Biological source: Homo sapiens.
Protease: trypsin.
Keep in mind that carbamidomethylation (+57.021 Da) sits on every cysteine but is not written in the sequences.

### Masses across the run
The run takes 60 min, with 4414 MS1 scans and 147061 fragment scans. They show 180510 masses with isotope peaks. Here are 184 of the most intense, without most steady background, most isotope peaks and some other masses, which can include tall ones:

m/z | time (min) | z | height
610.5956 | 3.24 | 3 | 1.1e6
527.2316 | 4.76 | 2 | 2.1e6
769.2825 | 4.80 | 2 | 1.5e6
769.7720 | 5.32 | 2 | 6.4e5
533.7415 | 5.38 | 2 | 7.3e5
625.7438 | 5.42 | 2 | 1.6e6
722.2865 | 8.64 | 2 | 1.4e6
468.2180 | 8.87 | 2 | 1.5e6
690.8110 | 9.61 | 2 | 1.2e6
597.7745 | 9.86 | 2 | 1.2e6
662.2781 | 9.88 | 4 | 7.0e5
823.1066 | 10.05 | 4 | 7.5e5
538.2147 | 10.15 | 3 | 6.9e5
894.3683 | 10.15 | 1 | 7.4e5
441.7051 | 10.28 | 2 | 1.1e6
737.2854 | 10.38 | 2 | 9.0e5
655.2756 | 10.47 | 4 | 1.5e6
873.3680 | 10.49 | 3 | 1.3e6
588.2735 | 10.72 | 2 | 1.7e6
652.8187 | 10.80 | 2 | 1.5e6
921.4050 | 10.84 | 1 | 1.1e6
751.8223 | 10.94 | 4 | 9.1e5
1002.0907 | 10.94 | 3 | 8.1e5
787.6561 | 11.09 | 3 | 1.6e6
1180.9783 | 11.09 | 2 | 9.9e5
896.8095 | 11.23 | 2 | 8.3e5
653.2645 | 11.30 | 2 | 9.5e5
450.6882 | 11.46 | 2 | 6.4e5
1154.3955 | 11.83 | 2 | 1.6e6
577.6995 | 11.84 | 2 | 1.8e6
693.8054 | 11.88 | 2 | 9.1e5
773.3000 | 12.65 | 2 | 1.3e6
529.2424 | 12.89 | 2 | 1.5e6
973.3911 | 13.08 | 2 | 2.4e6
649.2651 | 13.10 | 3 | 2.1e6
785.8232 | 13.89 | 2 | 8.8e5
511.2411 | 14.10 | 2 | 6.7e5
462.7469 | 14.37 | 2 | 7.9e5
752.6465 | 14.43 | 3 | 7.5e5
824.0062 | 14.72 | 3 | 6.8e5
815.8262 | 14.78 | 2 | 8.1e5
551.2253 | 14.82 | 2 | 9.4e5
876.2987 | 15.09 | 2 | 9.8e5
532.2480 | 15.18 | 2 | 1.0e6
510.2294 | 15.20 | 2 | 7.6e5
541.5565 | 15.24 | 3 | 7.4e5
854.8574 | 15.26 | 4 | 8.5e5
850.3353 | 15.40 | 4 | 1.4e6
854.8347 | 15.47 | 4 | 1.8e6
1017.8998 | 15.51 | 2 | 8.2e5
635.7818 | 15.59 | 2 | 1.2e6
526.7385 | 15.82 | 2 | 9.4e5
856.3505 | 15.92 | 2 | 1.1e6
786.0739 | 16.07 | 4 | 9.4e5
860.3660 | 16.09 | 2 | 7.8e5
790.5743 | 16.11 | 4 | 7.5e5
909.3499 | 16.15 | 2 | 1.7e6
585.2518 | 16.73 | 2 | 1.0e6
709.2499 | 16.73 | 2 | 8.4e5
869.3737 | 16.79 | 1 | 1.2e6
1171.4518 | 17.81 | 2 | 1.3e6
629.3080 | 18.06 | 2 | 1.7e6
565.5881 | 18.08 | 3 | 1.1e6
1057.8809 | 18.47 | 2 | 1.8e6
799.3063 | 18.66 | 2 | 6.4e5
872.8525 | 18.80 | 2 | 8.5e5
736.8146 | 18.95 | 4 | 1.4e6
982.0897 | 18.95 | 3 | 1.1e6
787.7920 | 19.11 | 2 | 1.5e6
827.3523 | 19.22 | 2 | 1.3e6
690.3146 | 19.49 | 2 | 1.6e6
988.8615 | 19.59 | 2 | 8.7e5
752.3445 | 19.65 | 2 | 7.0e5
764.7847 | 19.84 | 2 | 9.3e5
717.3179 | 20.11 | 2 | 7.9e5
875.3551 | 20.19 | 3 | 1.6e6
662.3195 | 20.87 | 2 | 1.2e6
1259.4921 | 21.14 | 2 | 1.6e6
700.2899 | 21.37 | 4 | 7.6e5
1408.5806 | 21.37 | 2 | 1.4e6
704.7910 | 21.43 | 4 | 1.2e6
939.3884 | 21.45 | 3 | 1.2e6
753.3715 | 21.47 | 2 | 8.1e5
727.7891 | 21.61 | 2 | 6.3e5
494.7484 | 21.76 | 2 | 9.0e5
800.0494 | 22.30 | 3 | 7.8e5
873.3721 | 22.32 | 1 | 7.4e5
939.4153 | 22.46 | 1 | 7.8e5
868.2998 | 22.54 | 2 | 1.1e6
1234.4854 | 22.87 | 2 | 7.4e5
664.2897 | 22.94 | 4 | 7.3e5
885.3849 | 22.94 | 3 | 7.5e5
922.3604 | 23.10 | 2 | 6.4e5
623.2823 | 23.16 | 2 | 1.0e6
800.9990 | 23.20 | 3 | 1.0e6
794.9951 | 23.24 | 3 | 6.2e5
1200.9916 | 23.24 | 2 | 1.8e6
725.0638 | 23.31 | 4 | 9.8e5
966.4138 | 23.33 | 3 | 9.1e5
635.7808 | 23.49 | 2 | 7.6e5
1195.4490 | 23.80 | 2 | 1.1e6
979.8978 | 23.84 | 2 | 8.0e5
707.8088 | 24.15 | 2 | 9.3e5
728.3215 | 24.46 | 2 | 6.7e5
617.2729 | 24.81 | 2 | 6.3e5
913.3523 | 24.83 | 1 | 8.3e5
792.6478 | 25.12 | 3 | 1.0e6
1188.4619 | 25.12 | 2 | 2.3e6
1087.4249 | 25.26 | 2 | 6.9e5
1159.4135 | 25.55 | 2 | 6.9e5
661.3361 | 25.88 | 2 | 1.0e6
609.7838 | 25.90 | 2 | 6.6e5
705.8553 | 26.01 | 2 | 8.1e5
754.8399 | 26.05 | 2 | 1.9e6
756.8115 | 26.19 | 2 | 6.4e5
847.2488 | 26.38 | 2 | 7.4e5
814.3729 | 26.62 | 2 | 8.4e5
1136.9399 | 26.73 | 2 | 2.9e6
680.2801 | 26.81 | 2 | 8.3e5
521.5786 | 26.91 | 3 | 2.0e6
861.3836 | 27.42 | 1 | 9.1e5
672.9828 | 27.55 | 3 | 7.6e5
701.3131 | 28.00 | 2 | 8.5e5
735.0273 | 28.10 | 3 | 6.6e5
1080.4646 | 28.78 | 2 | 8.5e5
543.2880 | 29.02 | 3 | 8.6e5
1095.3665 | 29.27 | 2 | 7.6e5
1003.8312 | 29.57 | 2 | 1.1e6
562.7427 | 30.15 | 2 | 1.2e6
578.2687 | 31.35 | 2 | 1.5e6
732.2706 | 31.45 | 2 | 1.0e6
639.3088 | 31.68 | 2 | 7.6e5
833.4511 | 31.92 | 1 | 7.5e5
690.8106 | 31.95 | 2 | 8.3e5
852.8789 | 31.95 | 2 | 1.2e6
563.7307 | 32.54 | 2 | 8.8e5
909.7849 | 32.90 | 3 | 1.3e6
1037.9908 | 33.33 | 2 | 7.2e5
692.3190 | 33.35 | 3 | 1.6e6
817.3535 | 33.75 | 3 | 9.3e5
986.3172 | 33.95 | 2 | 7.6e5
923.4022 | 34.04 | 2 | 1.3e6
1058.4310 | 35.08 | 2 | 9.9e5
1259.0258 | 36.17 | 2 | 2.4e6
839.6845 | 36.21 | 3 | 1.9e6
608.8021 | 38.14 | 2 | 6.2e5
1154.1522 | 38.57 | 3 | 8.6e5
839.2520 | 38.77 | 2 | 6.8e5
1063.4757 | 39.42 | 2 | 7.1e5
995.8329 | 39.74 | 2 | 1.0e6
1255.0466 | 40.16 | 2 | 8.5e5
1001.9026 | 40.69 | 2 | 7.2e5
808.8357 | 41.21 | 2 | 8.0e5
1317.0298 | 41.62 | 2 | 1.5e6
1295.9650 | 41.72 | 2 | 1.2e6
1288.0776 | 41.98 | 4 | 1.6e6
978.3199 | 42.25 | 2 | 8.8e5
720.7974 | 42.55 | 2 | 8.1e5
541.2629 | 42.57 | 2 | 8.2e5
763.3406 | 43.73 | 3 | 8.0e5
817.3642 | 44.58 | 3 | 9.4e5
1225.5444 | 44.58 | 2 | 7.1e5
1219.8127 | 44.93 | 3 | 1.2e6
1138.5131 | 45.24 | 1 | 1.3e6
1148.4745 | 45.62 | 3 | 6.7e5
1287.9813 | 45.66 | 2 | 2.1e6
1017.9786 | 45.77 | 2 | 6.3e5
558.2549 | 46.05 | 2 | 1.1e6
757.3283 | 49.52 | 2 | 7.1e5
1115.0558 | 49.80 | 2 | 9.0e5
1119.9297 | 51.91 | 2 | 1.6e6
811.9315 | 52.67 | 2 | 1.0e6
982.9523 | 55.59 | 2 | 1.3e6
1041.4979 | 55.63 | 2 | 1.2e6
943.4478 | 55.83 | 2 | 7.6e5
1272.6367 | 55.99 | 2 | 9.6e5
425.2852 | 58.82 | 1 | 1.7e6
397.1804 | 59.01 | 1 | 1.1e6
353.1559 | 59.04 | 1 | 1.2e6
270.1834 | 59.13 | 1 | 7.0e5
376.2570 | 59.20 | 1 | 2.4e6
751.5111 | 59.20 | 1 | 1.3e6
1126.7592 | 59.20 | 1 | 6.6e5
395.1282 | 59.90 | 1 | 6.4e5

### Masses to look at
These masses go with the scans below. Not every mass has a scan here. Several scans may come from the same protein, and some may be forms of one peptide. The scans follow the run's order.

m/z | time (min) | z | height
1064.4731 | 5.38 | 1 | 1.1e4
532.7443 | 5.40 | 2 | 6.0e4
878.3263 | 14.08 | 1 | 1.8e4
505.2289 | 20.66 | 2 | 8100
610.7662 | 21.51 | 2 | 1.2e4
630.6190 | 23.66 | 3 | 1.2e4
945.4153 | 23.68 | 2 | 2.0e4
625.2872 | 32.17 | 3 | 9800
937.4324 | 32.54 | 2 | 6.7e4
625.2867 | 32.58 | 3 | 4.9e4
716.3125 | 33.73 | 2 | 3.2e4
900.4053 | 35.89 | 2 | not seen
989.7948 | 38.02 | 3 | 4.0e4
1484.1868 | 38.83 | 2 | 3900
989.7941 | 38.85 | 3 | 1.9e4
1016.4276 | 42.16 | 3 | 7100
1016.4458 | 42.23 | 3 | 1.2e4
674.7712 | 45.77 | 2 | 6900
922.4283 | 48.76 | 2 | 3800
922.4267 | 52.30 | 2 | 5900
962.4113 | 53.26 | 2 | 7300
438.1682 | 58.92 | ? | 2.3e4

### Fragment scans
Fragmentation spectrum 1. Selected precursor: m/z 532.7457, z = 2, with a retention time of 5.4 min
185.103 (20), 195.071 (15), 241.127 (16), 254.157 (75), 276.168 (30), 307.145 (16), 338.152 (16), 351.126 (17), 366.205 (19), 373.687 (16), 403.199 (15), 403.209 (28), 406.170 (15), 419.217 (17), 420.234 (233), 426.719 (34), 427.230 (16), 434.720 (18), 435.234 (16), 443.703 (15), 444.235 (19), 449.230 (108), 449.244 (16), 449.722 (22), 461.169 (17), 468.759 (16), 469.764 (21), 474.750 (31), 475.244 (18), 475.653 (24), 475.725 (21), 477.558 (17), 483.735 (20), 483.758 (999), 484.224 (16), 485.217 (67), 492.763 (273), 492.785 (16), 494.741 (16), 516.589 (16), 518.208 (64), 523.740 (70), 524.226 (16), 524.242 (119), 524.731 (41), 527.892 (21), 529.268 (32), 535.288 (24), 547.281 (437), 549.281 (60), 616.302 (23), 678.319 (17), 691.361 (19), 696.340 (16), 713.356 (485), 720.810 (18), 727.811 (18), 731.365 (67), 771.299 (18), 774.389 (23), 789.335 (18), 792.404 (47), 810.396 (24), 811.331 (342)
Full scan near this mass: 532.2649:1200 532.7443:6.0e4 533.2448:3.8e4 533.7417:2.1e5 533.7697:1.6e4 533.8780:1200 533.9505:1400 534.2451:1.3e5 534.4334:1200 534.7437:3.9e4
Top hit: PRPS(ph)PSSTR
Match confidence: firm
Fragment annotation:
mz,ion
254.157,b2
276.168,y2
406.170,y7(2+)
420.234,b4-H3PO4
435.234,y8-H3PO4(2+)
483.758,precursor-H3PO4(2+)
484.224,y8(2+)
518.208,b4
523.740,precursor-H2O(2+)
524.242,precursor-NH3(2+)
529.268,y5-H2O
547.281,y5
616.302,y6-H3PO4
691.361,b7-H3PO4
713.356,y7-H3PO4
789.335,b7
792.404,b8-H3PO4
811.331,y7

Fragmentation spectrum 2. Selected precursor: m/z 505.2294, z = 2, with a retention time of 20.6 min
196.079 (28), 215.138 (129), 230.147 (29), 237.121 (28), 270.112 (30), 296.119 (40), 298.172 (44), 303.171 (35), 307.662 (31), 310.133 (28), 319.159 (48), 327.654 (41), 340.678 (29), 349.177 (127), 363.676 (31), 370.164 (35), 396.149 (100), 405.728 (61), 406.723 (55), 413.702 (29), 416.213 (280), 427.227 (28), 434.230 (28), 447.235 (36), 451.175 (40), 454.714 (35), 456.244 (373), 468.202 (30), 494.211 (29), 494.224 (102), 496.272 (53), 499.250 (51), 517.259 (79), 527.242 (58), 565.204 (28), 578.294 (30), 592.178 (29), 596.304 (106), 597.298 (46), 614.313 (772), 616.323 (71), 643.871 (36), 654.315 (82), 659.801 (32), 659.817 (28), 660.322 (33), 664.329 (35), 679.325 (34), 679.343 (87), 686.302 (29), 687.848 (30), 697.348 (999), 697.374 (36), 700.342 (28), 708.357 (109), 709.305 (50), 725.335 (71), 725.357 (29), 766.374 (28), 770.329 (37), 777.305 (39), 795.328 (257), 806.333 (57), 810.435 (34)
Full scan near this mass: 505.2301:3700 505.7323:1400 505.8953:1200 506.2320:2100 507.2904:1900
Top hit: TLT(ph)PTPDGK
Match confidence: firm
Fragment annotation:
mz,ion
215.138,b2
298.172,b3-H3PO4
307.662,y6(2+)
319.159,y3
349.177,y7-H3PO4(2+)
396.149,b3
416.213,y4
454.714,y8(2+)
456.244,precursor-H3PO4(2+)
496.272,b5-H3PO4
499.250,y5-H2O
517.259,y5
596.304,y6-H2O
614.313,y6
697.348,y7-H3PO4
708.357,b7-H3PO4
777.305,y7-H2O
795.328,y7
806.333,b7
810.435,y8-H3PO4

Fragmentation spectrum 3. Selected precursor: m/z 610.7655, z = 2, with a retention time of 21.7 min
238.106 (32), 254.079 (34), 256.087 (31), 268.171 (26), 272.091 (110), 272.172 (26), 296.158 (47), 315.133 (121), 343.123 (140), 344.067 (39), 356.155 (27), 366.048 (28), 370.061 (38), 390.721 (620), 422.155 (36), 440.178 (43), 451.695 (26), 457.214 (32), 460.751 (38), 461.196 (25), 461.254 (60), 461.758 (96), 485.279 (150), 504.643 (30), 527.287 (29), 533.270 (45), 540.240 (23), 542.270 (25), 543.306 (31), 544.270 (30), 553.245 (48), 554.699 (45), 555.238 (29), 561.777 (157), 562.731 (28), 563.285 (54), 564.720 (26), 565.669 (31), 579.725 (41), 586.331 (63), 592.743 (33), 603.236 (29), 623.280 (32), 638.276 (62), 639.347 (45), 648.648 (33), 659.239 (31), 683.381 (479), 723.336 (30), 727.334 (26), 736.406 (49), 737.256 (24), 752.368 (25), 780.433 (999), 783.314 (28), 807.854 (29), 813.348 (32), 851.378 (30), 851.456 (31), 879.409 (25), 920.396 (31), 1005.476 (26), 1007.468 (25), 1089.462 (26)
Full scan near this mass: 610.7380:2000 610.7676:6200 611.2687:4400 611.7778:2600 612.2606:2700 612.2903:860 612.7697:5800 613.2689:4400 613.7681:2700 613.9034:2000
Top hit: SDS(ph)APPTPVNR
Match confidence: fair
Other possibilities: S(ph)DSAPPTPVNR (speculative)
Fragment annotation under the best match:
mz,ion
272.091,b3-H3PO4
296.158,int PPT
343.123,b4-H3PO4
370.061,b3
390.721,y7(2+)
440.178,b5-H3PO4
460.751,y9-H3PO4(2+)
485.279,y4
561.777,precursor-H3PO4(2+)
586.331,y5
638.276,b7-H3PO4
683.381,y6
780.433,y7

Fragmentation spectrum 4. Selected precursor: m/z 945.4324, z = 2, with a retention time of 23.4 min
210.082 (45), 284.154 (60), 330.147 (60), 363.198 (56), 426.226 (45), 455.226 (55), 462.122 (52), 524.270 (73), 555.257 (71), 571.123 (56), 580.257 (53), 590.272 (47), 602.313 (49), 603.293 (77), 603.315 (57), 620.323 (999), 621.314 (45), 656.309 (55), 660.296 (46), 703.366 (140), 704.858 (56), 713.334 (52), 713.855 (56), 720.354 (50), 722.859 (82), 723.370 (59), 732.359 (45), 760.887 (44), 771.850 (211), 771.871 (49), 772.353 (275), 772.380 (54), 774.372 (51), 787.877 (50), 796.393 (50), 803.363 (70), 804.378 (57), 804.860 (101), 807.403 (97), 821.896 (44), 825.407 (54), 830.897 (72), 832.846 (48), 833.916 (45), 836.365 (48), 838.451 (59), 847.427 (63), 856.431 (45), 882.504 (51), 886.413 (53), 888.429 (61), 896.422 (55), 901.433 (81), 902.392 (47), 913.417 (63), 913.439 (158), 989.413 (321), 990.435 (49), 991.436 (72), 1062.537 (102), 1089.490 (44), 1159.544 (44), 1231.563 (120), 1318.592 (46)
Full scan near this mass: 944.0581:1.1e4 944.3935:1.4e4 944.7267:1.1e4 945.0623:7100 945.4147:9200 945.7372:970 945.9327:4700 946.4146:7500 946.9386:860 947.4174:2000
Top hit: LSM(ox)PQSAAVSTT(ph)PPHNR
Match confidence: good
Fragment annotation:
mz,ion
330.147,b3-H2O
426.226,y3
555.257,b5-H2O
580.257,y10(2+)
603.293,y5-NH3
620.323,y5
660.296,b6
703.366,y6-H3PO4
713.334,b7-H2O
722.859,y14-H3PO4(2+)
771.850,y14(2+)
772.353,y14(2+) iso1
796.393,y15-H3PO4(2+)
836.365,y15-H2O(2+)
896.422,precursor-H3PO4(2+)
901.433,b9
902.392,y7
989.413,y8
1159.544,y10

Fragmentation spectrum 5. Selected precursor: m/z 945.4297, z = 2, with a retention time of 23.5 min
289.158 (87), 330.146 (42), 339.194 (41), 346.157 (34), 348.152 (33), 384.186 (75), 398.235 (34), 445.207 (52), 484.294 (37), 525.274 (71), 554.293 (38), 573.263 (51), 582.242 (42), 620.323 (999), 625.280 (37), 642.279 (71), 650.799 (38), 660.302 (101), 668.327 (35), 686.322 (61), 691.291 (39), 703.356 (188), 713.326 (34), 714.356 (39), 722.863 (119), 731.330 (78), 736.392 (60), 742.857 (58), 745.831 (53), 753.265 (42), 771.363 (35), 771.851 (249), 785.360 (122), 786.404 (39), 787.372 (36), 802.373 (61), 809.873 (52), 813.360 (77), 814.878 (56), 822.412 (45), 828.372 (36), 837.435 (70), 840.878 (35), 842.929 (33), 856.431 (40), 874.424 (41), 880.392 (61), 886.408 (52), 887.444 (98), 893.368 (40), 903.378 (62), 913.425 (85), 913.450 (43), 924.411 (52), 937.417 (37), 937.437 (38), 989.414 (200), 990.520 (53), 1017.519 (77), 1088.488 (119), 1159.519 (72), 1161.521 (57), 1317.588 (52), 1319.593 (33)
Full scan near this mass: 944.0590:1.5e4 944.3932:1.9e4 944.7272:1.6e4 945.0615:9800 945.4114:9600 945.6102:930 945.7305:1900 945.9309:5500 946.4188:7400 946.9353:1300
Same precursor as scan 4 and at about the same time. The peaks in common include scan 4's b6, y5, y8, y10 and y14(2+).
Top hit: LSM(ox)PQSAAVSTT(ph)PPHNR
Match confidence: tentative
Other possibilities: LSM(ox)PQSAAVS(ph)TTPPHNR (speculative)
Fragment annotation under the best match:
mz,ion
289.158,y2
330.146,b3-H2O
348.152,b3
384.186,int PQSA
445.207,b4
554.293,int PQSAAV
573.263,b5
620.323,y5
642.279,b6-H2O
650.799,y12-NH3(2+)
660.302,b6
703.356,y6-H3PO4
713.326,b7-H2O
722.863,y14-H3PO4(2+)
731.330,b7
771.851,y14(2+)
785.360,b8-NH3
802.373,b8
837.435,b9-CH4SO
880.392,y16-NH3(2+)
913.425,precursor-CH4SO(2+)
989.414,y8
990.520,y9-H3PO4
1088.488,y9
1159.519,y10
1317.588,y12

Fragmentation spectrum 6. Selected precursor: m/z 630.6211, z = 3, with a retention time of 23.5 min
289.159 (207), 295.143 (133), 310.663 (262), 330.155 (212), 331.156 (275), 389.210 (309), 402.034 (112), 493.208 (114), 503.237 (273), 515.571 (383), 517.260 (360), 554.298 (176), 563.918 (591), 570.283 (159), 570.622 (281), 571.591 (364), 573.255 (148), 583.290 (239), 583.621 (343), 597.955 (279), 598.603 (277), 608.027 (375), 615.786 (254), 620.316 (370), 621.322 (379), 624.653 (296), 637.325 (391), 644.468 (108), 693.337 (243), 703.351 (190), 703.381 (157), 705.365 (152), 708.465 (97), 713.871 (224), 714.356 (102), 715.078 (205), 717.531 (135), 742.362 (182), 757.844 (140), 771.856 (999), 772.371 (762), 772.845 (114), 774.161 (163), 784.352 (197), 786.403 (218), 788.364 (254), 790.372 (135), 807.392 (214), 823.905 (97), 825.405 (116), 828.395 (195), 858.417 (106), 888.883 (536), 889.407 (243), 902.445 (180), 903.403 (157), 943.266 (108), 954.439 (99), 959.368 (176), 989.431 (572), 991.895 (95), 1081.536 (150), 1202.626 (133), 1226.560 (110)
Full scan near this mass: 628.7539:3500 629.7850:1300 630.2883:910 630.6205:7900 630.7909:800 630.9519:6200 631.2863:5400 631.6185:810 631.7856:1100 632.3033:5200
Top hit: LSM(ox)PQSAAVSTT(ph)PPHNR
Match confidence: tentative
Other possibilities: LSM(ox)PQSAAVS(ph)TTPPHNR (tentative); LSM(ox)PQSAAVST(ph)TPPHNR (speculative)
Fragment annotation under the best match:
mz,ion
289.159,y2
310.663,y5(2+)
563.918,y15(3+)
573.255,b5
597.955,precursor-H3PO4(3+)
615.786,y11(2+)
620.316,y5
703.351,y6-H3PO4
771.856,y14(2+)
784.352,b8-H2O
888.883,y16(2+)
989.431,y8

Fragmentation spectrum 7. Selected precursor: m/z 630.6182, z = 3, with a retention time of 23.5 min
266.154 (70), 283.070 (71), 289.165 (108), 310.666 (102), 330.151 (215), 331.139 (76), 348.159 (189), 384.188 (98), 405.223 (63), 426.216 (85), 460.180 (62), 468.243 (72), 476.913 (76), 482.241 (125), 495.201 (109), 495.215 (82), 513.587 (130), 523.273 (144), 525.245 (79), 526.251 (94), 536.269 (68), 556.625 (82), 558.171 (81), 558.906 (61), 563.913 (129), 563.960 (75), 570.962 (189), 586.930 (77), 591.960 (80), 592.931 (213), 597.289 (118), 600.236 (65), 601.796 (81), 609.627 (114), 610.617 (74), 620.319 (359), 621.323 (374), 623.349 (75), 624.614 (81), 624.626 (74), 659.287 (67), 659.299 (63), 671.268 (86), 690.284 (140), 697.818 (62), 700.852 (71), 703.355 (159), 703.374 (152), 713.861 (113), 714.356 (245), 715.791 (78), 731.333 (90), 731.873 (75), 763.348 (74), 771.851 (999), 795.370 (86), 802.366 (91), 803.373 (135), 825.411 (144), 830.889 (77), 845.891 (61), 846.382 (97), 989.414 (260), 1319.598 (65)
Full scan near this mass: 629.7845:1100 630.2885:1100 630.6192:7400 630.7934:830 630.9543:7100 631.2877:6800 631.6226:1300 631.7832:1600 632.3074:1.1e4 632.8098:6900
The same neutral mass as scan 4, in a different charge state and at about the same time. Recurring here: scan 4's y3, y5, y8 and y14(2+).
Top hit: LSM(ox)PQSAAVSTT(ph)PPHNR
Match confidence: fair
Other possibilities: LSM(ox)PQSAAVS(ph)TTPPHNR (speculative)
Fragment annotation under the best match:
mz,ion
289.165,y2
310.666,y5(2+)
330.151,b3-H2O
348.159,b3
384.188,int PQSA
426.216,y3
460.180,int SM(ox)PQ
495.215,y8(2+)
523.273,y4
563.913,y15(3+)
592.931,y16(3+)
620.319,y5
624.626,precursor-H2O(3+)
659.299,y12(2+)
703.355,y6-H3PO4
731.333,b7
763.348,y14-NH3(2+)
771.851,y14(2+)
802.366,b8
989.414,y8

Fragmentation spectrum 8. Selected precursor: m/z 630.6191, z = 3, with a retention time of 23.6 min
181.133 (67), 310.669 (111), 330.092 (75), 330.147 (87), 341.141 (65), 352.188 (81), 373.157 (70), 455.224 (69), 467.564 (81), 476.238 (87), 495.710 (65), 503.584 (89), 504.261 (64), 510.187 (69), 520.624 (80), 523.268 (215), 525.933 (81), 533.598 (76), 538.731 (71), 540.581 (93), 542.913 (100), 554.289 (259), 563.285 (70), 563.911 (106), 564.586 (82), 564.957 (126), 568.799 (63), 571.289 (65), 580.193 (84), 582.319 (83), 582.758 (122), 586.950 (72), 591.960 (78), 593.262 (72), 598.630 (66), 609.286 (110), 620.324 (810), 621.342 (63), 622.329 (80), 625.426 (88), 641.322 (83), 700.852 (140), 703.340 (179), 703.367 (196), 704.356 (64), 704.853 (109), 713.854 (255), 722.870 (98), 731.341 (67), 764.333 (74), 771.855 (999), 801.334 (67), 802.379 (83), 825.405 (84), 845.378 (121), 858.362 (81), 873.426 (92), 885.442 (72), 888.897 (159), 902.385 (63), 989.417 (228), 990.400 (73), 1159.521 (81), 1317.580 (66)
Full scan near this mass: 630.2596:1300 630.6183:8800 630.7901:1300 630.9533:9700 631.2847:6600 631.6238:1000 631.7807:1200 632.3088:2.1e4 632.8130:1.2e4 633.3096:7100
The same neutral mass as scan 4, in a different charge state and at about the same time. Recurring here: scan 4's y5, y7, y8, y10 and y14(2+).
Top hit: LSM(ox)PQSAAVSTT(ph)PPHNR
Match confidence: firm
Fragment annotation:
mz,ion
310.669,y5(2+)
330.147,b3-H2O
352.188,y6-H3PO4(2+)
455.224,int PQSAA
523.268,y4
554.289,int PQSAAV
609.286,precursor-CH4SO(3+)
620.324,y5
703.340,a7
703.367,y6-H3PO4
722.870,y14-H3PO4(2+)
731.341,b7
771.855,y14(2+)
801.334,y6
802.379,b8
845.378,y15(2+)
858.362,b16(2+)
888.897,y16(2+)
902.385,y7
989.417,y8
1159.521,y10
1317.580,y12

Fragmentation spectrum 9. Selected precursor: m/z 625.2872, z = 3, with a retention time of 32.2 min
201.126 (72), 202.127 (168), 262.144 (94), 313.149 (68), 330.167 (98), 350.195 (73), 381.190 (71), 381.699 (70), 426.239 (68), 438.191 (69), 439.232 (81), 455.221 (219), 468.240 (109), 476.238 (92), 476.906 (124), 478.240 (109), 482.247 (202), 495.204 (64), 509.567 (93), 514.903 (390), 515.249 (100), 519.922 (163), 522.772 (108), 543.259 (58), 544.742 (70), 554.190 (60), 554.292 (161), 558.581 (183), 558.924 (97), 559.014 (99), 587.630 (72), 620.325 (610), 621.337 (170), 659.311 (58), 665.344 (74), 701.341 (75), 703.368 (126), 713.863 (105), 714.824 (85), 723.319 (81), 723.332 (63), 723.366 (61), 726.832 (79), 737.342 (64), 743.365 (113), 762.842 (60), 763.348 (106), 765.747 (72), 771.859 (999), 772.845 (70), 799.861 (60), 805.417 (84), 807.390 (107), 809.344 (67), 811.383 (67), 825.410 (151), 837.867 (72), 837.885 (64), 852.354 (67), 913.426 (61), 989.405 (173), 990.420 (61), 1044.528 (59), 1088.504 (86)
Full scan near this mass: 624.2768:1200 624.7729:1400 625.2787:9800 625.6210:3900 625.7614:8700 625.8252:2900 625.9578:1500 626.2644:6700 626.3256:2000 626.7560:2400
Compared with scan 8, this peptide measures about 16.00 Da lighter. Recurring here: that scan's y5, y8 and y14(2+).
Top hit: LSMPQSAAVSTT(ph)PPHNR
Match confidence: fair
Other possibilities: LSMPQSAAVS(ph)TTPPHNR (speculative)
Fragment annotation under the best match:
mz,ion
201.126,b2
262.144,y4(2+)
313.149,int PQS
495.204,y8(2+)
544.742,y9(2+)
554.292,int PQSAAV
620.325,y5
659.311,y12(2+)
703.368,y6-H3PO4
714.824,y13-NH3(2+)
723.332,y13(2+)
762.842,y14-H2O(2+)
763.348,y14-NH3(2+)
771.859,y14(2+)
989.405,y8
1088.504,y9

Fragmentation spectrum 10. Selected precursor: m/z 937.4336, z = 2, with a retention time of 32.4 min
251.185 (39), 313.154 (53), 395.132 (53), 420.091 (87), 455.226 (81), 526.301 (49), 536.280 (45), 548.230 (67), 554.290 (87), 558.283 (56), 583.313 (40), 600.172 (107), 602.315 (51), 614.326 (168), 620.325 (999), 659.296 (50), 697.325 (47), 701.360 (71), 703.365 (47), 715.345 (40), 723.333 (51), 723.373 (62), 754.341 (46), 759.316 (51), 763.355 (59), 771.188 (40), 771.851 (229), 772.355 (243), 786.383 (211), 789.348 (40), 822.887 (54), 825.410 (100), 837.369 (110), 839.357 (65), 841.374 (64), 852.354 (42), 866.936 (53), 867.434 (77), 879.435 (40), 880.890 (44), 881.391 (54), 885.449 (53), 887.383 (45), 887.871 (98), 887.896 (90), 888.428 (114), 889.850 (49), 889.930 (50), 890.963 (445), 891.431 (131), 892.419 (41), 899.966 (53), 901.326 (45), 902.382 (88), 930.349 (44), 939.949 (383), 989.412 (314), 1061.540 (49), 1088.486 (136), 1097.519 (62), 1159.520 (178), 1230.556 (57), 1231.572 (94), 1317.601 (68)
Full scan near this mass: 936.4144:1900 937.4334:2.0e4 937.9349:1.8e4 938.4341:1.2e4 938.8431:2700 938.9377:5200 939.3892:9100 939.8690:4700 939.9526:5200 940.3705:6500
Relative to scan 8, the neutral mass is about 15.98 Da lighter. Shared peaks include scan 8's y5, y7, y8, y10, y12 and y14(2+). Shifted by that mass, divided by the ion's charge: that scan's b7 to 715.345, b8 to 786.383, y15(2+) to 837.369, y16(2+) to 880.890.
Top hit: LSMPQSAAVSTT(ph)PPHNR
Match confidence: firm
Fragment annotation:
mz,ion
455.226,int PQSAA
554.290,int PQSAAV
620.325,y5
659.296,y12(2+)
697.325,b7-H2O
703.365,y6-H3PO4
715.345,b7
723.333,y13(2+)
763.355,y14-NH3(2+)
771.851,y14(2+)
772.355,y14(2+) iso1
786.383,b8
837.369,y15(2+)
841.374,b16-H2O(2+)
867.434,b9-H2O
880.890,y16(2+)
881.391,y16(2+) iso1
885.449,b9
891.431,y8-H3PO4
902.382,y7
989.412,y8
1061.540,y10-H3PO4
1088.486,y9
1159.520,y10
1230.556,y11
1317.601,y12

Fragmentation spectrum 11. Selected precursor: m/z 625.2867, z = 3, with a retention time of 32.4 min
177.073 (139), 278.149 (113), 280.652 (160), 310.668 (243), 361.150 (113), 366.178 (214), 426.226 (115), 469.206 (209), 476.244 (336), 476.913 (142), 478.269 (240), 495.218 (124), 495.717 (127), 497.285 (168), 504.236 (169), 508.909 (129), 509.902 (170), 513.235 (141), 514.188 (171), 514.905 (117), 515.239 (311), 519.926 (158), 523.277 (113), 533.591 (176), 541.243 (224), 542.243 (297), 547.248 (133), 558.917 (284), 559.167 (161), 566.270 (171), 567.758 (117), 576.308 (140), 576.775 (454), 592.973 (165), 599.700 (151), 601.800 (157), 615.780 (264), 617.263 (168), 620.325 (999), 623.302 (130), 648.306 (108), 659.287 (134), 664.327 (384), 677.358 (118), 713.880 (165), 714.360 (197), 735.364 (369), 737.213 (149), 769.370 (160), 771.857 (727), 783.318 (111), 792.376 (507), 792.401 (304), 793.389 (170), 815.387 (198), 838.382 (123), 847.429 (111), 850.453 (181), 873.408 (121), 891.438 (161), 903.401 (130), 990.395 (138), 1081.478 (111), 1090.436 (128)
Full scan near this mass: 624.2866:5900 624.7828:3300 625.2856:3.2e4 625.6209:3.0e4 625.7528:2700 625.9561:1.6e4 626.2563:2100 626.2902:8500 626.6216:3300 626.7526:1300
Top hit: LSMPQSAAVS(ph)TTPPHNR
Match confidence: tentative
Other possibilities: LSMPQSAAVSTT(ph)PPHNR (speculative); LSMPQSAAVST(ph)TPPHNR (speculative)
Fragment annotation under the best match:
mz,ion
310.668,y5(2+)
426.226,y3
495.218,y8(2+)
495.717,y8(2+) iso1
514.905,y14(3+)
523.277,y4
615.780,y11(2+)
620.325,y5
771.857,y14(2+)
891.438,y8-H3PO4

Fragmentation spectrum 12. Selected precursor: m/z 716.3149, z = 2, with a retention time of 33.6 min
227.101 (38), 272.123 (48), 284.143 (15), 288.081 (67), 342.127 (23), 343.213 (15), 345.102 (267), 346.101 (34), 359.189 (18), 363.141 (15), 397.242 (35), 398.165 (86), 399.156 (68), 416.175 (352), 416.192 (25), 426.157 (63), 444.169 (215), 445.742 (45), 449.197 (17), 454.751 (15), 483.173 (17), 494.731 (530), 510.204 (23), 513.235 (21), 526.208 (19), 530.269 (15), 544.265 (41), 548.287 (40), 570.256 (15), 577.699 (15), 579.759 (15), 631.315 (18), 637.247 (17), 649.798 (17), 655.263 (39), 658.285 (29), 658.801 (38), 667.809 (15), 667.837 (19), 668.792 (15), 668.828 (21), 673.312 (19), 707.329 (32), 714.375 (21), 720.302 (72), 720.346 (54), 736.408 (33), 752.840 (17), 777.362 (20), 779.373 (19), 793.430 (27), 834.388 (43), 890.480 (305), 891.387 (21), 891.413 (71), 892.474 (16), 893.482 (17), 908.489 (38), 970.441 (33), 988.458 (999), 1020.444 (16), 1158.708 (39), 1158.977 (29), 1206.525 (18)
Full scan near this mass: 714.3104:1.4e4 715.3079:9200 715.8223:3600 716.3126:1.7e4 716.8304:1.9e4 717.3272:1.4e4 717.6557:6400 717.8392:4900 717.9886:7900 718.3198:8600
Top hit: DGDGVPGGGPLS(ph)PAR
Match confidence: firm
Fragment annotation:
mz,ion
272.123,int DGV
288.081,b3
343.213,y3
345.102,b4
416.175,a5
426.157,b5-H2O
444.169,b5
445.742,y10-H3PO4(2+)
494.731,y10(2+)
510.204,y4
544.265,y11(2+)
637.247,b8-H2O
649.798,y14-H2O(2+)
655.263,b8
658.801,y14(2+)
720.346,y6
736.408,y8-H3PO4
777.362,y7
793.430,y9-H3PO4
834.388,y8
890.480,y10-H3PO4
891.413,y9
970.441,y10-H2O
988.458,y10

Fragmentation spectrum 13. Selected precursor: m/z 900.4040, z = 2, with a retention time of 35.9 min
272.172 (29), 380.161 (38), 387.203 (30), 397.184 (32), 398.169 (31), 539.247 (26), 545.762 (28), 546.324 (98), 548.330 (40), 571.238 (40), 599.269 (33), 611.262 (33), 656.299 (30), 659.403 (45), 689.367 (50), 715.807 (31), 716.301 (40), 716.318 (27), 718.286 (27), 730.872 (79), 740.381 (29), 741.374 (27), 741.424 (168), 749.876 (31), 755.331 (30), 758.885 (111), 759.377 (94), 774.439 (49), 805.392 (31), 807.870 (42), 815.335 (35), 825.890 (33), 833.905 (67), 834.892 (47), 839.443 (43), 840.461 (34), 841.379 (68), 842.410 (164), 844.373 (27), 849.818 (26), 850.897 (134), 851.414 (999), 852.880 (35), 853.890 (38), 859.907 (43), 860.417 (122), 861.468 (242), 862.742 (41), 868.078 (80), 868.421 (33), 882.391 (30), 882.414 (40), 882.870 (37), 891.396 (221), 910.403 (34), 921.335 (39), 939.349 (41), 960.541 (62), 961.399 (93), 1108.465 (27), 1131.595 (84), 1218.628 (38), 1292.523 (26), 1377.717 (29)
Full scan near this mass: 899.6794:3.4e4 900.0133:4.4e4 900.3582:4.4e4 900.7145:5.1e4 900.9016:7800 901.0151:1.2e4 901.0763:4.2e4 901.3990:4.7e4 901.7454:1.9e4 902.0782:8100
Top hit: GQGTAS(ph)SGNVSDLAQTVK
Match confidence: tentative
Other possibilities: GQGT(ph)ASSGNVSDLAQTVK (speculative)
Fragment annotation under the best match:
mz,ion
397.184,b5-H2O
398.169,b5-NH3
546.324,y5
571.238,b7-H3PO4
659.403,y6
758.885,y16-H3PO4(2+)
774.439,y7
807.870,y16(2+)
841.379,b10-H3PO4
851.414,precursor-H3PO4(2+)
861.468,y8
891.396,precursor-H2O(2+)
921.335,b10-H2O
939.349,b10
960.541,y9
1131.595,y11
1218.628,y12

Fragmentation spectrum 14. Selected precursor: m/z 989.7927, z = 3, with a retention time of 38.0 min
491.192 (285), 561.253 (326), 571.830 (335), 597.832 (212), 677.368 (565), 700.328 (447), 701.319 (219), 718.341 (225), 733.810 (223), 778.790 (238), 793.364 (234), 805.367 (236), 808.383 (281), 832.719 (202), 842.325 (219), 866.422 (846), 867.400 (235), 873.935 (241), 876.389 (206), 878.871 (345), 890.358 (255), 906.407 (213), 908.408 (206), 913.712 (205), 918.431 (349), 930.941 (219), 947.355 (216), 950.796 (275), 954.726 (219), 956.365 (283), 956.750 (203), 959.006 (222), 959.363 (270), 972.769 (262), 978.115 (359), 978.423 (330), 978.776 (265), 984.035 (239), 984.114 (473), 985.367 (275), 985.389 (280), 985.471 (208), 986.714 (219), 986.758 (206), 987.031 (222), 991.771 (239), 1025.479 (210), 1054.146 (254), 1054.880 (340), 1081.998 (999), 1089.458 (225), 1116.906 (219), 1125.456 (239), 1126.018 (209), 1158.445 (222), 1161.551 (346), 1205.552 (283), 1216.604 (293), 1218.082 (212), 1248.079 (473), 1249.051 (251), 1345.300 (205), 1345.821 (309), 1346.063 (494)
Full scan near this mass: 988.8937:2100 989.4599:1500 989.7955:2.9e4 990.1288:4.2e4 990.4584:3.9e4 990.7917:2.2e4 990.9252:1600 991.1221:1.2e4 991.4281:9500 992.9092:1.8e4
Top hit: TNSGISSASGGSTEPTT(ph)PDSERPAQALLR
Match confidence: speculative
Other possibilities: TNSGISSASGGSTEPTTPDS(ph)ERPAQALLR (speculative); TNSGISSASGGSTEPT(ph)TPDSERPAQALLR (speculative)
Fragment annotation under the best match:
mz,ion
700.328,b8-H2O
701.319,b8-NH3
718.341,b8
805.367,b9
866.422,y15(2+)
930.941,y16(2+)
984.114,precursor-NH3(3+)
1081.998,y20(2+)
1248.079,y24(2+)

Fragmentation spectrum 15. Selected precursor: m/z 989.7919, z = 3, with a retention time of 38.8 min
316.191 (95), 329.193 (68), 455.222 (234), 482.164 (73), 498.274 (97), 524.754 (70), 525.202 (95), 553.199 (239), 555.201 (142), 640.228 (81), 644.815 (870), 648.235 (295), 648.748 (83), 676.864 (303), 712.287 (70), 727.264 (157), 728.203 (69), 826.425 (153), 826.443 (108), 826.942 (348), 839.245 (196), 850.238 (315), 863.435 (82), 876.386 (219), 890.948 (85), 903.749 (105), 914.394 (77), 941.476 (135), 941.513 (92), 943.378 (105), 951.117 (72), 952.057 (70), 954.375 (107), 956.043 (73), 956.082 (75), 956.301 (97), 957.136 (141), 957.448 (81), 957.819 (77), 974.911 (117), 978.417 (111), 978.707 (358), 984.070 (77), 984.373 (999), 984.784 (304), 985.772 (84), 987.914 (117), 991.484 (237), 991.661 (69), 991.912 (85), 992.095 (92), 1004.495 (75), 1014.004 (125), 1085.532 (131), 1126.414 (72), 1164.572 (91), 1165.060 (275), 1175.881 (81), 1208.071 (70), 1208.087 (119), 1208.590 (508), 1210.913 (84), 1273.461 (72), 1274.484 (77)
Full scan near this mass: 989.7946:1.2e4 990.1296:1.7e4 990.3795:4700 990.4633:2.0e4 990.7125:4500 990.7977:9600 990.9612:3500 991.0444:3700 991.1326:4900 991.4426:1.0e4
Top hit: TNS(ph)GISSASGGSTEPTTPDSERPAQALLR
Match confidence: tentative
Other possibilities: T(ph)NSGISSASGGSTEPTTPDSERPAQALLR (tentative)
Fragment annotation under the best match:
mz,ion
455.222,b5-H3PO4
525.202,a5
553.199,b5
640.228,b6
676.864,y12(2+)
727.264,b7
826.443,y15(2+)
890.948,y16(2+)
941.476,y17(2+)
957.136,precursor-H3PO4(3+)
1004.495,y19-H2O(2+)
1085.532,y21(2+)
1164.572,y23(2+)
1208.087,y24(2+)

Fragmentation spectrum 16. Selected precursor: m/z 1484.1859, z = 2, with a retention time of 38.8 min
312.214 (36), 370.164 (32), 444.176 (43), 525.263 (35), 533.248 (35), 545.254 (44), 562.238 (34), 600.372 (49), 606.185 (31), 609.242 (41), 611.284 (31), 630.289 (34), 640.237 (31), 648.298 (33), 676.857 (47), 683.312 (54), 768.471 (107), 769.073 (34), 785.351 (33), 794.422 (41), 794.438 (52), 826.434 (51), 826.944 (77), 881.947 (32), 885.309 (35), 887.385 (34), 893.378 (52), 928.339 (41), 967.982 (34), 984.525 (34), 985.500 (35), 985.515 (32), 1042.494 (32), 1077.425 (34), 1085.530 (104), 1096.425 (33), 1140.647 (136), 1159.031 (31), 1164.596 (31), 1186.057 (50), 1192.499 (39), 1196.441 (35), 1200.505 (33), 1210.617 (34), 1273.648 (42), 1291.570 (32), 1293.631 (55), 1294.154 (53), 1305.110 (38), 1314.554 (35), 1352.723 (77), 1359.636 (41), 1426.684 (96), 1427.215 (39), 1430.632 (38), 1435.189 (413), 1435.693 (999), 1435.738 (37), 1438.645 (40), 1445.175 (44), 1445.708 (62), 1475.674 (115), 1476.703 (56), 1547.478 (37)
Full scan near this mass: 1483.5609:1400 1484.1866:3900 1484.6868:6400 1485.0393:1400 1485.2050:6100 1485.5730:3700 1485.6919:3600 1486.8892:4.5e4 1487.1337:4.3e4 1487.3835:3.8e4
Top hit: T(ph)NSGISSASGGSTEPTTPDSERPAQALLR
Match confidence: tentative
Other possibilities: TNS(ph)GISSASGGSTEPTTPDSERPAQALLR (speculative); TNSGIS(ph)SASGGSTEPTTPDSERPAQALLR (speculative)
Fragment annotation under the best match:
mz,ion
600.372,y5
640.237,b6
768.471,y7
826.434,y15(2+)
881.947,y16-H2O(2+)
1085.530,y21(2+)
1140.647,y10
1164.596,y23(2+)
1352.723,y12
1435.189,precursor-H3PO4(2+)
1435.693,precursor-H3PO4(2+) iso1
1435.738,y13-H2O
1475.674,precursor-NH3(2+)

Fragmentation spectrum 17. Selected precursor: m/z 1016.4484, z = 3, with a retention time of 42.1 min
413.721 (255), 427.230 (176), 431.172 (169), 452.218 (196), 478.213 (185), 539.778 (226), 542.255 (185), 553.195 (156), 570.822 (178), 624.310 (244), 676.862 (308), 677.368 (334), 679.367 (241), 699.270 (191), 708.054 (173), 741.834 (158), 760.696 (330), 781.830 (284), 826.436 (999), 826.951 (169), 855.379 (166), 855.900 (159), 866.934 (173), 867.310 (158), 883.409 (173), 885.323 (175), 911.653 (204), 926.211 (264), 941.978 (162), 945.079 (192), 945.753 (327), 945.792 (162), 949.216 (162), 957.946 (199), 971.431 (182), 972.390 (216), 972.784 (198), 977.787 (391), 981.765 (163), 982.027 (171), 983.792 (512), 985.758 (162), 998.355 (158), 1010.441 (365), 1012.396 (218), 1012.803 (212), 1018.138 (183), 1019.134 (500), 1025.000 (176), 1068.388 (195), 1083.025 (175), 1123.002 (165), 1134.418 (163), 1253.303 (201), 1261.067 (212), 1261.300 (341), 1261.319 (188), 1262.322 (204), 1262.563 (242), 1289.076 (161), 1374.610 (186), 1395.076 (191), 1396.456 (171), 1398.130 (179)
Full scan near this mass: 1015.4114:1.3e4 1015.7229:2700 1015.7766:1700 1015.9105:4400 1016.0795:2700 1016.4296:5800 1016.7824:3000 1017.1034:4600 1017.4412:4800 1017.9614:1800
Top hit: T(ph)NSGISSASGGS(ph)TEPTTPDSERPAQALLR
Match confidence: speculative
Other possibilities: T(ph)NSGISSAS(ph)GGSTEPTTPDSERPAQALLR (speculative); TNS(ph)GISSAS(ph)GGSTEPTTPDSERPAQALLR (speculative); TNS(ph)GISSASGGS(ph)TEPTTPDSERPAQALLR (speculative)
Fragment annotation under the best match:
mz,ion
542.255,b6-H3PO4
553.195,b5
570.822,y10(2+)
676.862,y12(2+)
677.368,y12(2+) iso1
826.436,y15(2+)
867.310,b9-H2O
885.323,b9
983.792,precursor-H3PO4(3+)
1010.441,precursor-H2O(3+)
1068.388,b12-H3PO4
1396.456,b14

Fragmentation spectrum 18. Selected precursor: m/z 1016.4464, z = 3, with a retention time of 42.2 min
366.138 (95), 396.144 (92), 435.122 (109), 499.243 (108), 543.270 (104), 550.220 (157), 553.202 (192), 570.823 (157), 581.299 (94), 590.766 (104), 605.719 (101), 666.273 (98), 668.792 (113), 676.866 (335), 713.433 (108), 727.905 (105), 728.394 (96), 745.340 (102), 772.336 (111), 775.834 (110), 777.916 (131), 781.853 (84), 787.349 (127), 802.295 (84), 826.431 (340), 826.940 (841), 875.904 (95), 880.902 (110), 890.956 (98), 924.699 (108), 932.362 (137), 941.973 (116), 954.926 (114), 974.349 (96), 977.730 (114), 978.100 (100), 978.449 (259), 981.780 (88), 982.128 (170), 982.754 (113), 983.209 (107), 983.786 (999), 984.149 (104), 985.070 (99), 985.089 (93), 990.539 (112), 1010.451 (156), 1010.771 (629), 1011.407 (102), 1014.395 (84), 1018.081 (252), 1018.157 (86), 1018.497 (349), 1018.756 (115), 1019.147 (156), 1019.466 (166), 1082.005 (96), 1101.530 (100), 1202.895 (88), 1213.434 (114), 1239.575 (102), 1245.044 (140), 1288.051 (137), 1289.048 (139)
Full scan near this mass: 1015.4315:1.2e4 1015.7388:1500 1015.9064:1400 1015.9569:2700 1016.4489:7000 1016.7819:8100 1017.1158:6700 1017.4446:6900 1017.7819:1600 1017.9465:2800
Top hit: TNSGIS(ph)SASGGS(ph)TEPTTPDSERPAQALLR
Match confidence: speculative
Other possibilities: TNSGISSAS(ph)GGS(ph)TEPTTPDSERPAQALLR (speculative); TNSGISS(ph)ASGGS(ph)TEPTTPDSERPAQALLR (speculative); TNSGIS(ph)SASGGST(ph)EPTTPDSERPAQALLR (speculative)
Fragment annotation under the best match:
mz,ion
570.823,y10(2+)
676.866,y12(2+)
777.916,y14(2+)
787.349,b9-H3PO4
826.431,y15(2+)
890.956,y16(2+)
983.786,precursor-H3PO4(3+)
1010.451,precursor-H2O(3+)
1010.771,precursor-NH3(3+)
1082.005,y20(2+)
1288.051,y24(2+)

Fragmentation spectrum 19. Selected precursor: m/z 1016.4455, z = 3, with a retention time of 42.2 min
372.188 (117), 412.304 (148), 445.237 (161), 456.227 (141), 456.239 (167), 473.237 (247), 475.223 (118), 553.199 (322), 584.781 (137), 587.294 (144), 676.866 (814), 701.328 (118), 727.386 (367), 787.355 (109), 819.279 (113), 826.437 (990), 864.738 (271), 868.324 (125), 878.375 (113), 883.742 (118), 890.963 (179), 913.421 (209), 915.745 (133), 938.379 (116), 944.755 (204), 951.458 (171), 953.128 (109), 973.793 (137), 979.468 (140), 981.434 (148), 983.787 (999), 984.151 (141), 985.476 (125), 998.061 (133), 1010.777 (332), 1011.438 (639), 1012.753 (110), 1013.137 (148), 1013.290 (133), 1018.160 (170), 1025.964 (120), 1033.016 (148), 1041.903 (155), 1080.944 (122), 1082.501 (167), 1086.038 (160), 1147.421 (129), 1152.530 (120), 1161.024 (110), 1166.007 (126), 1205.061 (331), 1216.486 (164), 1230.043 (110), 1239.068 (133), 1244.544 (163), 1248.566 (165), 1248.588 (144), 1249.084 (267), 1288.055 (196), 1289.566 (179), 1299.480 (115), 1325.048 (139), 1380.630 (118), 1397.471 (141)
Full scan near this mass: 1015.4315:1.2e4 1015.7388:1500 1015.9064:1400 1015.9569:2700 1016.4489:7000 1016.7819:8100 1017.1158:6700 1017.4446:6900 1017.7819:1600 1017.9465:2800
Top hit: TNSGISS(ph)ASGGS(ph)TEPTTPDSERPAQALLR
Match confidence: speculative
Other possibilities: TNSGISSAS(ph)GGS(ph)TEPTTPDSERPAQALLR (speculative); TNSGISS(ph)ASGGST(ph)EPTTPDSERPAQALLR (speculative); TNSGISSAS(ph)GGST(ph)EPTTPDSERPAQALLR (speculative)
Fragment annotation under the best match:
mz,ion
372.188,int NSGI
445.237,a5
473.237,b5
676.866,y12(2+)
727.386,y13(2+)
787.355,b9-H3PO4
826.437,y15(2+)
868.324,b9-NH3
890.963,y16(2+)
915.745,y26(3+)
944.755,y27(3+)
983.787,precursor-H3PO4(3+)
1010.777,precursor-NH3(3+)
1033.016,y20-H3PO4(2+)
1152.530,y22-NH3(2+)
1161.024,y22(2+)
1239.068,y24-H3PO4(2+)
1244.544,y23(2+)
1288.055,y24(2+)

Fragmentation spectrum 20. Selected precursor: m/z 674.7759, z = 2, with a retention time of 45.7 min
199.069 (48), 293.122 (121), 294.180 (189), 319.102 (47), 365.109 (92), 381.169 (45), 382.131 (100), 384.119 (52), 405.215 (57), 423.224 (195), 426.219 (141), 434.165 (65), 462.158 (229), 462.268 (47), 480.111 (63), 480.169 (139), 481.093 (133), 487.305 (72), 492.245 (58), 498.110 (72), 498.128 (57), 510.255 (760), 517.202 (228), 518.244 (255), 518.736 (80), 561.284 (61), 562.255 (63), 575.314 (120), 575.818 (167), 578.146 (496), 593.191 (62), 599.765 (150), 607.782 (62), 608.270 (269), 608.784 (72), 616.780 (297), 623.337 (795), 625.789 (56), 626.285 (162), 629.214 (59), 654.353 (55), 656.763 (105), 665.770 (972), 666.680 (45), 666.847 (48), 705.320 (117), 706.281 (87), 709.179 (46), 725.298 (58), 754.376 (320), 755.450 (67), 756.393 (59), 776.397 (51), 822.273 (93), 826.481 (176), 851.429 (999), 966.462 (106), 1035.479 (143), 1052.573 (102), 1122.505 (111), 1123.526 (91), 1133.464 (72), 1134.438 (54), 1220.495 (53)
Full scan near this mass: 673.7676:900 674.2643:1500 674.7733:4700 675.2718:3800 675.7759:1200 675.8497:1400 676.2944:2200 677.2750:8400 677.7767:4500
Top hit: QSS(ph)DPMLSEFK
Match confidence: good
Fragment annotation:
mz,ion
199.069,b2-NH3
294.180,y2
405.215,y3-H2O
423.224,y3
426.219,y7(2+)
480.111,b4-H2O
481.093,b4-NH3
492.245,y4-H2O
498.128,b4
510.255,y4
518.244,y9-H3PO4(2+)
578.146,b5-NH3
623.337,y5
625.789,precursor-H3PO4(2+)
665.770,precursor-H2O(2+)
709.179,b6-NH3
754.376,y6
822.273,b7-NH3
851.429,y7
966.462,y8
1035.479,y9-H3PO4
1122.505,y10-H3PO4
1133.464,y9
1220.495,y10

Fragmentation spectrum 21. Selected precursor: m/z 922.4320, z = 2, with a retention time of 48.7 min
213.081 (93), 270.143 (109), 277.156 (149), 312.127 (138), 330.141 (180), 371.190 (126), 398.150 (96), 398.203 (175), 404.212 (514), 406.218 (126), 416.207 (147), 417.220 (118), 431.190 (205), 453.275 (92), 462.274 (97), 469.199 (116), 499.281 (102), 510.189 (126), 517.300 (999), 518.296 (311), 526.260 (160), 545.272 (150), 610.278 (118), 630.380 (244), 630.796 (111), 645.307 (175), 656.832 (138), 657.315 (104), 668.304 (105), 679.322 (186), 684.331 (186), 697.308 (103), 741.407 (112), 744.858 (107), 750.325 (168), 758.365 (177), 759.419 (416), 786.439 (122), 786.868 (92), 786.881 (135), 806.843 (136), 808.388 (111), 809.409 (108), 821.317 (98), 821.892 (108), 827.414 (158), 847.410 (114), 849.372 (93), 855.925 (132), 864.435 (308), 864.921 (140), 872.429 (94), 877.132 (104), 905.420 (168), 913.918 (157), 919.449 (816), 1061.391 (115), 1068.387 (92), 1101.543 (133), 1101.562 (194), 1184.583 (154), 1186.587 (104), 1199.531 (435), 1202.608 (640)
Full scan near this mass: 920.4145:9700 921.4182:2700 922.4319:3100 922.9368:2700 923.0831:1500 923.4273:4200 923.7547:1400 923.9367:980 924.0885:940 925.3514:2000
Top hit: LTNSQTS(ph)LCEILQEK
Match confidence: firm
Fragment annotation:
mz,ion
312.127,int NSQ-H2O
330.141,int NSQ
371.190,int LQE
398.203,b4-H2O
404.212,y3
416.207,b4
499.281,y4-H2O
517.300,y4
526.260,b5-H2O
630.380,y5
645.307,b6
741.407,y6-H2O
759.419,y6
806.843,y13-NH3(2+)
827.414,b8-H3PO4
913.918,precursor-NH3(2+)
919.449,y7
1068.387,b9-NH3
1101.562,y9-H3PO4
1199.531,y9
1202.608,y10-H3PO4

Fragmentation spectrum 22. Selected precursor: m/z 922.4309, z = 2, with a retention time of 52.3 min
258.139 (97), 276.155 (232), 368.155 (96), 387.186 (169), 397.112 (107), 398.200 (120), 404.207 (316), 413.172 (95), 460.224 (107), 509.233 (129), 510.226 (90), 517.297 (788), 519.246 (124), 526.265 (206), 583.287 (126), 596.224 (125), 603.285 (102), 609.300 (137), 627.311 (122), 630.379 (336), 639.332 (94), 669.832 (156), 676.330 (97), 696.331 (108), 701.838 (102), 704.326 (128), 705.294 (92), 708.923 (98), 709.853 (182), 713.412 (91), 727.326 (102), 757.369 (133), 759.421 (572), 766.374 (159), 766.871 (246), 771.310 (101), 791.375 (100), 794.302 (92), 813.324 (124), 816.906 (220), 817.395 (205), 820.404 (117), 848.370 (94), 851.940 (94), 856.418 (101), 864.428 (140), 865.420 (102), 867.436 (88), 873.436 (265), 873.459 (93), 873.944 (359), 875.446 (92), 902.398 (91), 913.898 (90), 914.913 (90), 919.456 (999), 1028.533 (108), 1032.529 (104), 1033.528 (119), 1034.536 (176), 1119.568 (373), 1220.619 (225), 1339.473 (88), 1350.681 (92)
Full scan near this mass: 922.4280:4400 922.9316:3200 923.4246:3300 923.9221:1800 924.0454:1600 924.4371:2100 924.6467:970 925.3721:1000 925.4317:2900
The same precursor as scan 21, but 4 min later. A modification may sit on another residue here, which would move the fragments between the two sites. Recurring here: that scan's y3, y4, y5, y6 and y7.
Top hit: LTNS(ph)QTSLCEILQEK
Match confidence: good
Fragment annotation:
mz,ion
276.155,y2
387.186,y3-NH3
397.112,int S(ph)QT
398.200,b4-H3PO4
404.207,y3
460.224,y7(2+)
517.297,y4
526.265,b5-H3PO4
627.311,b6-H3PO4
630.379,y5
759.421,y6
766.374,y13-H3PO4(2+)
766.871,y13-H3PO4(2+) iso1
794.302,b7-H2O
816.906,y14-H3PO4(2+)
873.436,precursor-H3PO4(2+)
873.944,precursor-H3PO4(2+) iso1
913.898,precursor-NH3(2+)
919.456,y7
1032.529,y8
1033.528,y8 iso1
1119.568,y9
1220.619,y10

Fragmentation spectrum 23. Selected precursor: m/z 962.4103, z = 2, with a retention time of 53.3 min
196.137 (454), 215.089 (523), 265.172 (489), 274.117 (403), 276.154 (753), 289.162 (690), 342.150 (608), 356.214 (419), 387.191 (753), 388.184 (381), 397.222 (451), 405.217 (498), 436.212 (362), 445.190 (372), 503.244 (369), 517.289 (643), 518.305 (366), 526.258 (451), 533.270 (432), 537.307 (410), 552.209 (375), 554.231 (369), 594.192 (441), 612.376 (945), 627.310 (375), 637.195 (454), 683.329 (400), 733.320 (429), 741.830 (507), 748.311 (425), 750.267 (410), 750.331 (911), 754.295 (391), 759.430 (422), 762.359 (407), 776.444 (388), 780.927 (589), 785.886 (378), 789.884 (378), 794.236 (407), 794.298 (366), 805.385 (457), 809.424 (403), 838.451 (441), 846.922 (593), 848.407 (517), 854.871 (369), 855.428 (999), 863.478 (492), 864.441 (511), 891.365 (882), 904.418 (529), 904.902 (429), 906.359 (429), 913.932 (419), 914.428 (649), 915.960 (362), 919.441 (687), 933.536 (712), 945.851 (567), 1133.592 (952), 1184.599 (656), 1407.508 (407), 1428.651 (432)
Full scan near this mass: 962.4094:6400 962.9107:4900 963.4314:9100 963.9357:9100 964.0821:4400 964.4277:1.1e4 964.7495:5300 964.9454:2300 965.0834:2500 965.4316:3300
Top hit: LTNS(ph)QTS(ph)LCEILQEK
Match confidence: tentative
Other possibilities: LTNS(ph)QT(ph)SLCEILQEK (speculative); LT(ph)NSQTS(ph)LCEILQEK (speculative); LT(ph)NSQT(ph)SLCEILQEK (speculative)
Fragment annotation under the best match:
mz,ion
276.154,y2
387.191,y3-NH3
517.289,y4
526.258,b5-H3PO4
612.376,y5-H2O
627.310,b6-H3PO4
759.430,y6
794.298,b7-H3PO4
919.441,y7
1407.508,b11
1428.651,y11

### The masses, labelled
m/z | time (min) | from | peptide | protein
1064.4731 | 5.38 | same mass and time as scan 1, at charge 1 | PRPS(ph)PSSTR | ARHGEF1
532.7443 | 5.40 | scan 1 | PRPS(ph)PSSTR | ARHGEF1
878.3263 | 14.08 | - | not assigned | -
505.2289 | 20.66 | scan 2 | TLT(ph)PTPDGK | ARHGEF1
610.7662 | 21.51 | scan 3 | SDS(ph)APPTPVNR (site uncertain) | RALGAPB
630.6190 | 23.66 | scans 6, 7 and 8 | LSM(ox)PQSAAVSTT(ph)PPHNR | RALGAPB
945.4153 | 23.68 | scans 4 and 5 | LSM(ox)PQSAAVSTT(ph)PPHNR | RALGAPB
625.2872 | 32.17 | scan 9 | LSMPQSAAVSTT(ph)PPHNR (site uncertain) | RALGAPB
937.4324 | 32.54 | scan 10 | LSMPQSAAVSTT(ph)PPHNR | RALGAPB
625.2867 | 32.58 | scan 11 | LSMPQSAAVS(ph)TTPPHNR (site uncertain) | RALGAPB
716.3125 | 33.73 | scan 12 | DGDGVPGGGPLS(ph)PAR | ARHGEF1
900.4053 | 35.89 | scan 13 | GQGTAS(ph)SGNVSDLAQTVK (site uncertain) | ADCY9
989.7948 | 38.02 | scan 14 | TNSGISSASGGSTEPTT(ph)PDSERPAQALLR (only a guess) | RALGAPB, if the peptide is right
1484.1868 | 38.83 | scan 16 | T(ph)NSGISSASGGSTEPTTPDSERPAQALLR (only a guess) | RALGAPB, if the peptide is right
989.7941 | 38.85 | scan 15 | TNS(ph)GISSASGGSTEPTTPDSERPAQALLR (site uncertain) | RALGAPB
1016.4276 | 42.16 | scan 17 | T(ph)NSGISSASGGS(ph)TEPTTPDSERPAQALLR (only a guess) | RALGAPB, if the peptide is right
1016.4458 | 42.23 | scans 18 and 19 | TNSGISS(ph)ASGGS(ph)TEPTTPDSERPAQALLR (only a guess) | RALGAPB, if the peptide is right
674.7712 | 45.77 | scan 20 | QSS(ph)DPMLSEFK | ARHGEF1
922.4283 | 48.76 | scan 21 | LTNSQTS(ph)LCEILQEK | ADCY9
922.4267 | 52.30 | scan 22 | LTNS(ph)QTSLCEILQEK | ADCY9
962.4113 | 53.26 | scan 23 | LTNS(ph)QTS(ph)LCEILQEK (site uncertain) | ADCY9
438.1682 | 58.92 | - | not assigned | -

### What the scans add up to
- Scans 1, 2, 12 and 20: 4 peptides of Rho guanine nucleotide exchange factor 1 (ARHGEF1, Q92888). These scans cover residues 629-639, 693-701, 773-781 and 852-866 of its 912 residues.
- Scans 3, 4, 5, 6, 7, 8, 9, 10, 11 and 15: 3 peptides of Ral GTPase-activating protein subunit beta (RALGAPB, Q86X10). These scans cover residues 357-384 and 718-746 of its 1494 residues. Scans 14, 16, 17, 18 and 19 may belong here too.
- Scans 13, 21, 22 and 23: 2 peptides of Adenylate cyclase type 9 (ADCY9, O60503). These scans cover residues 605-622 and 685-699 of its 1353 residues.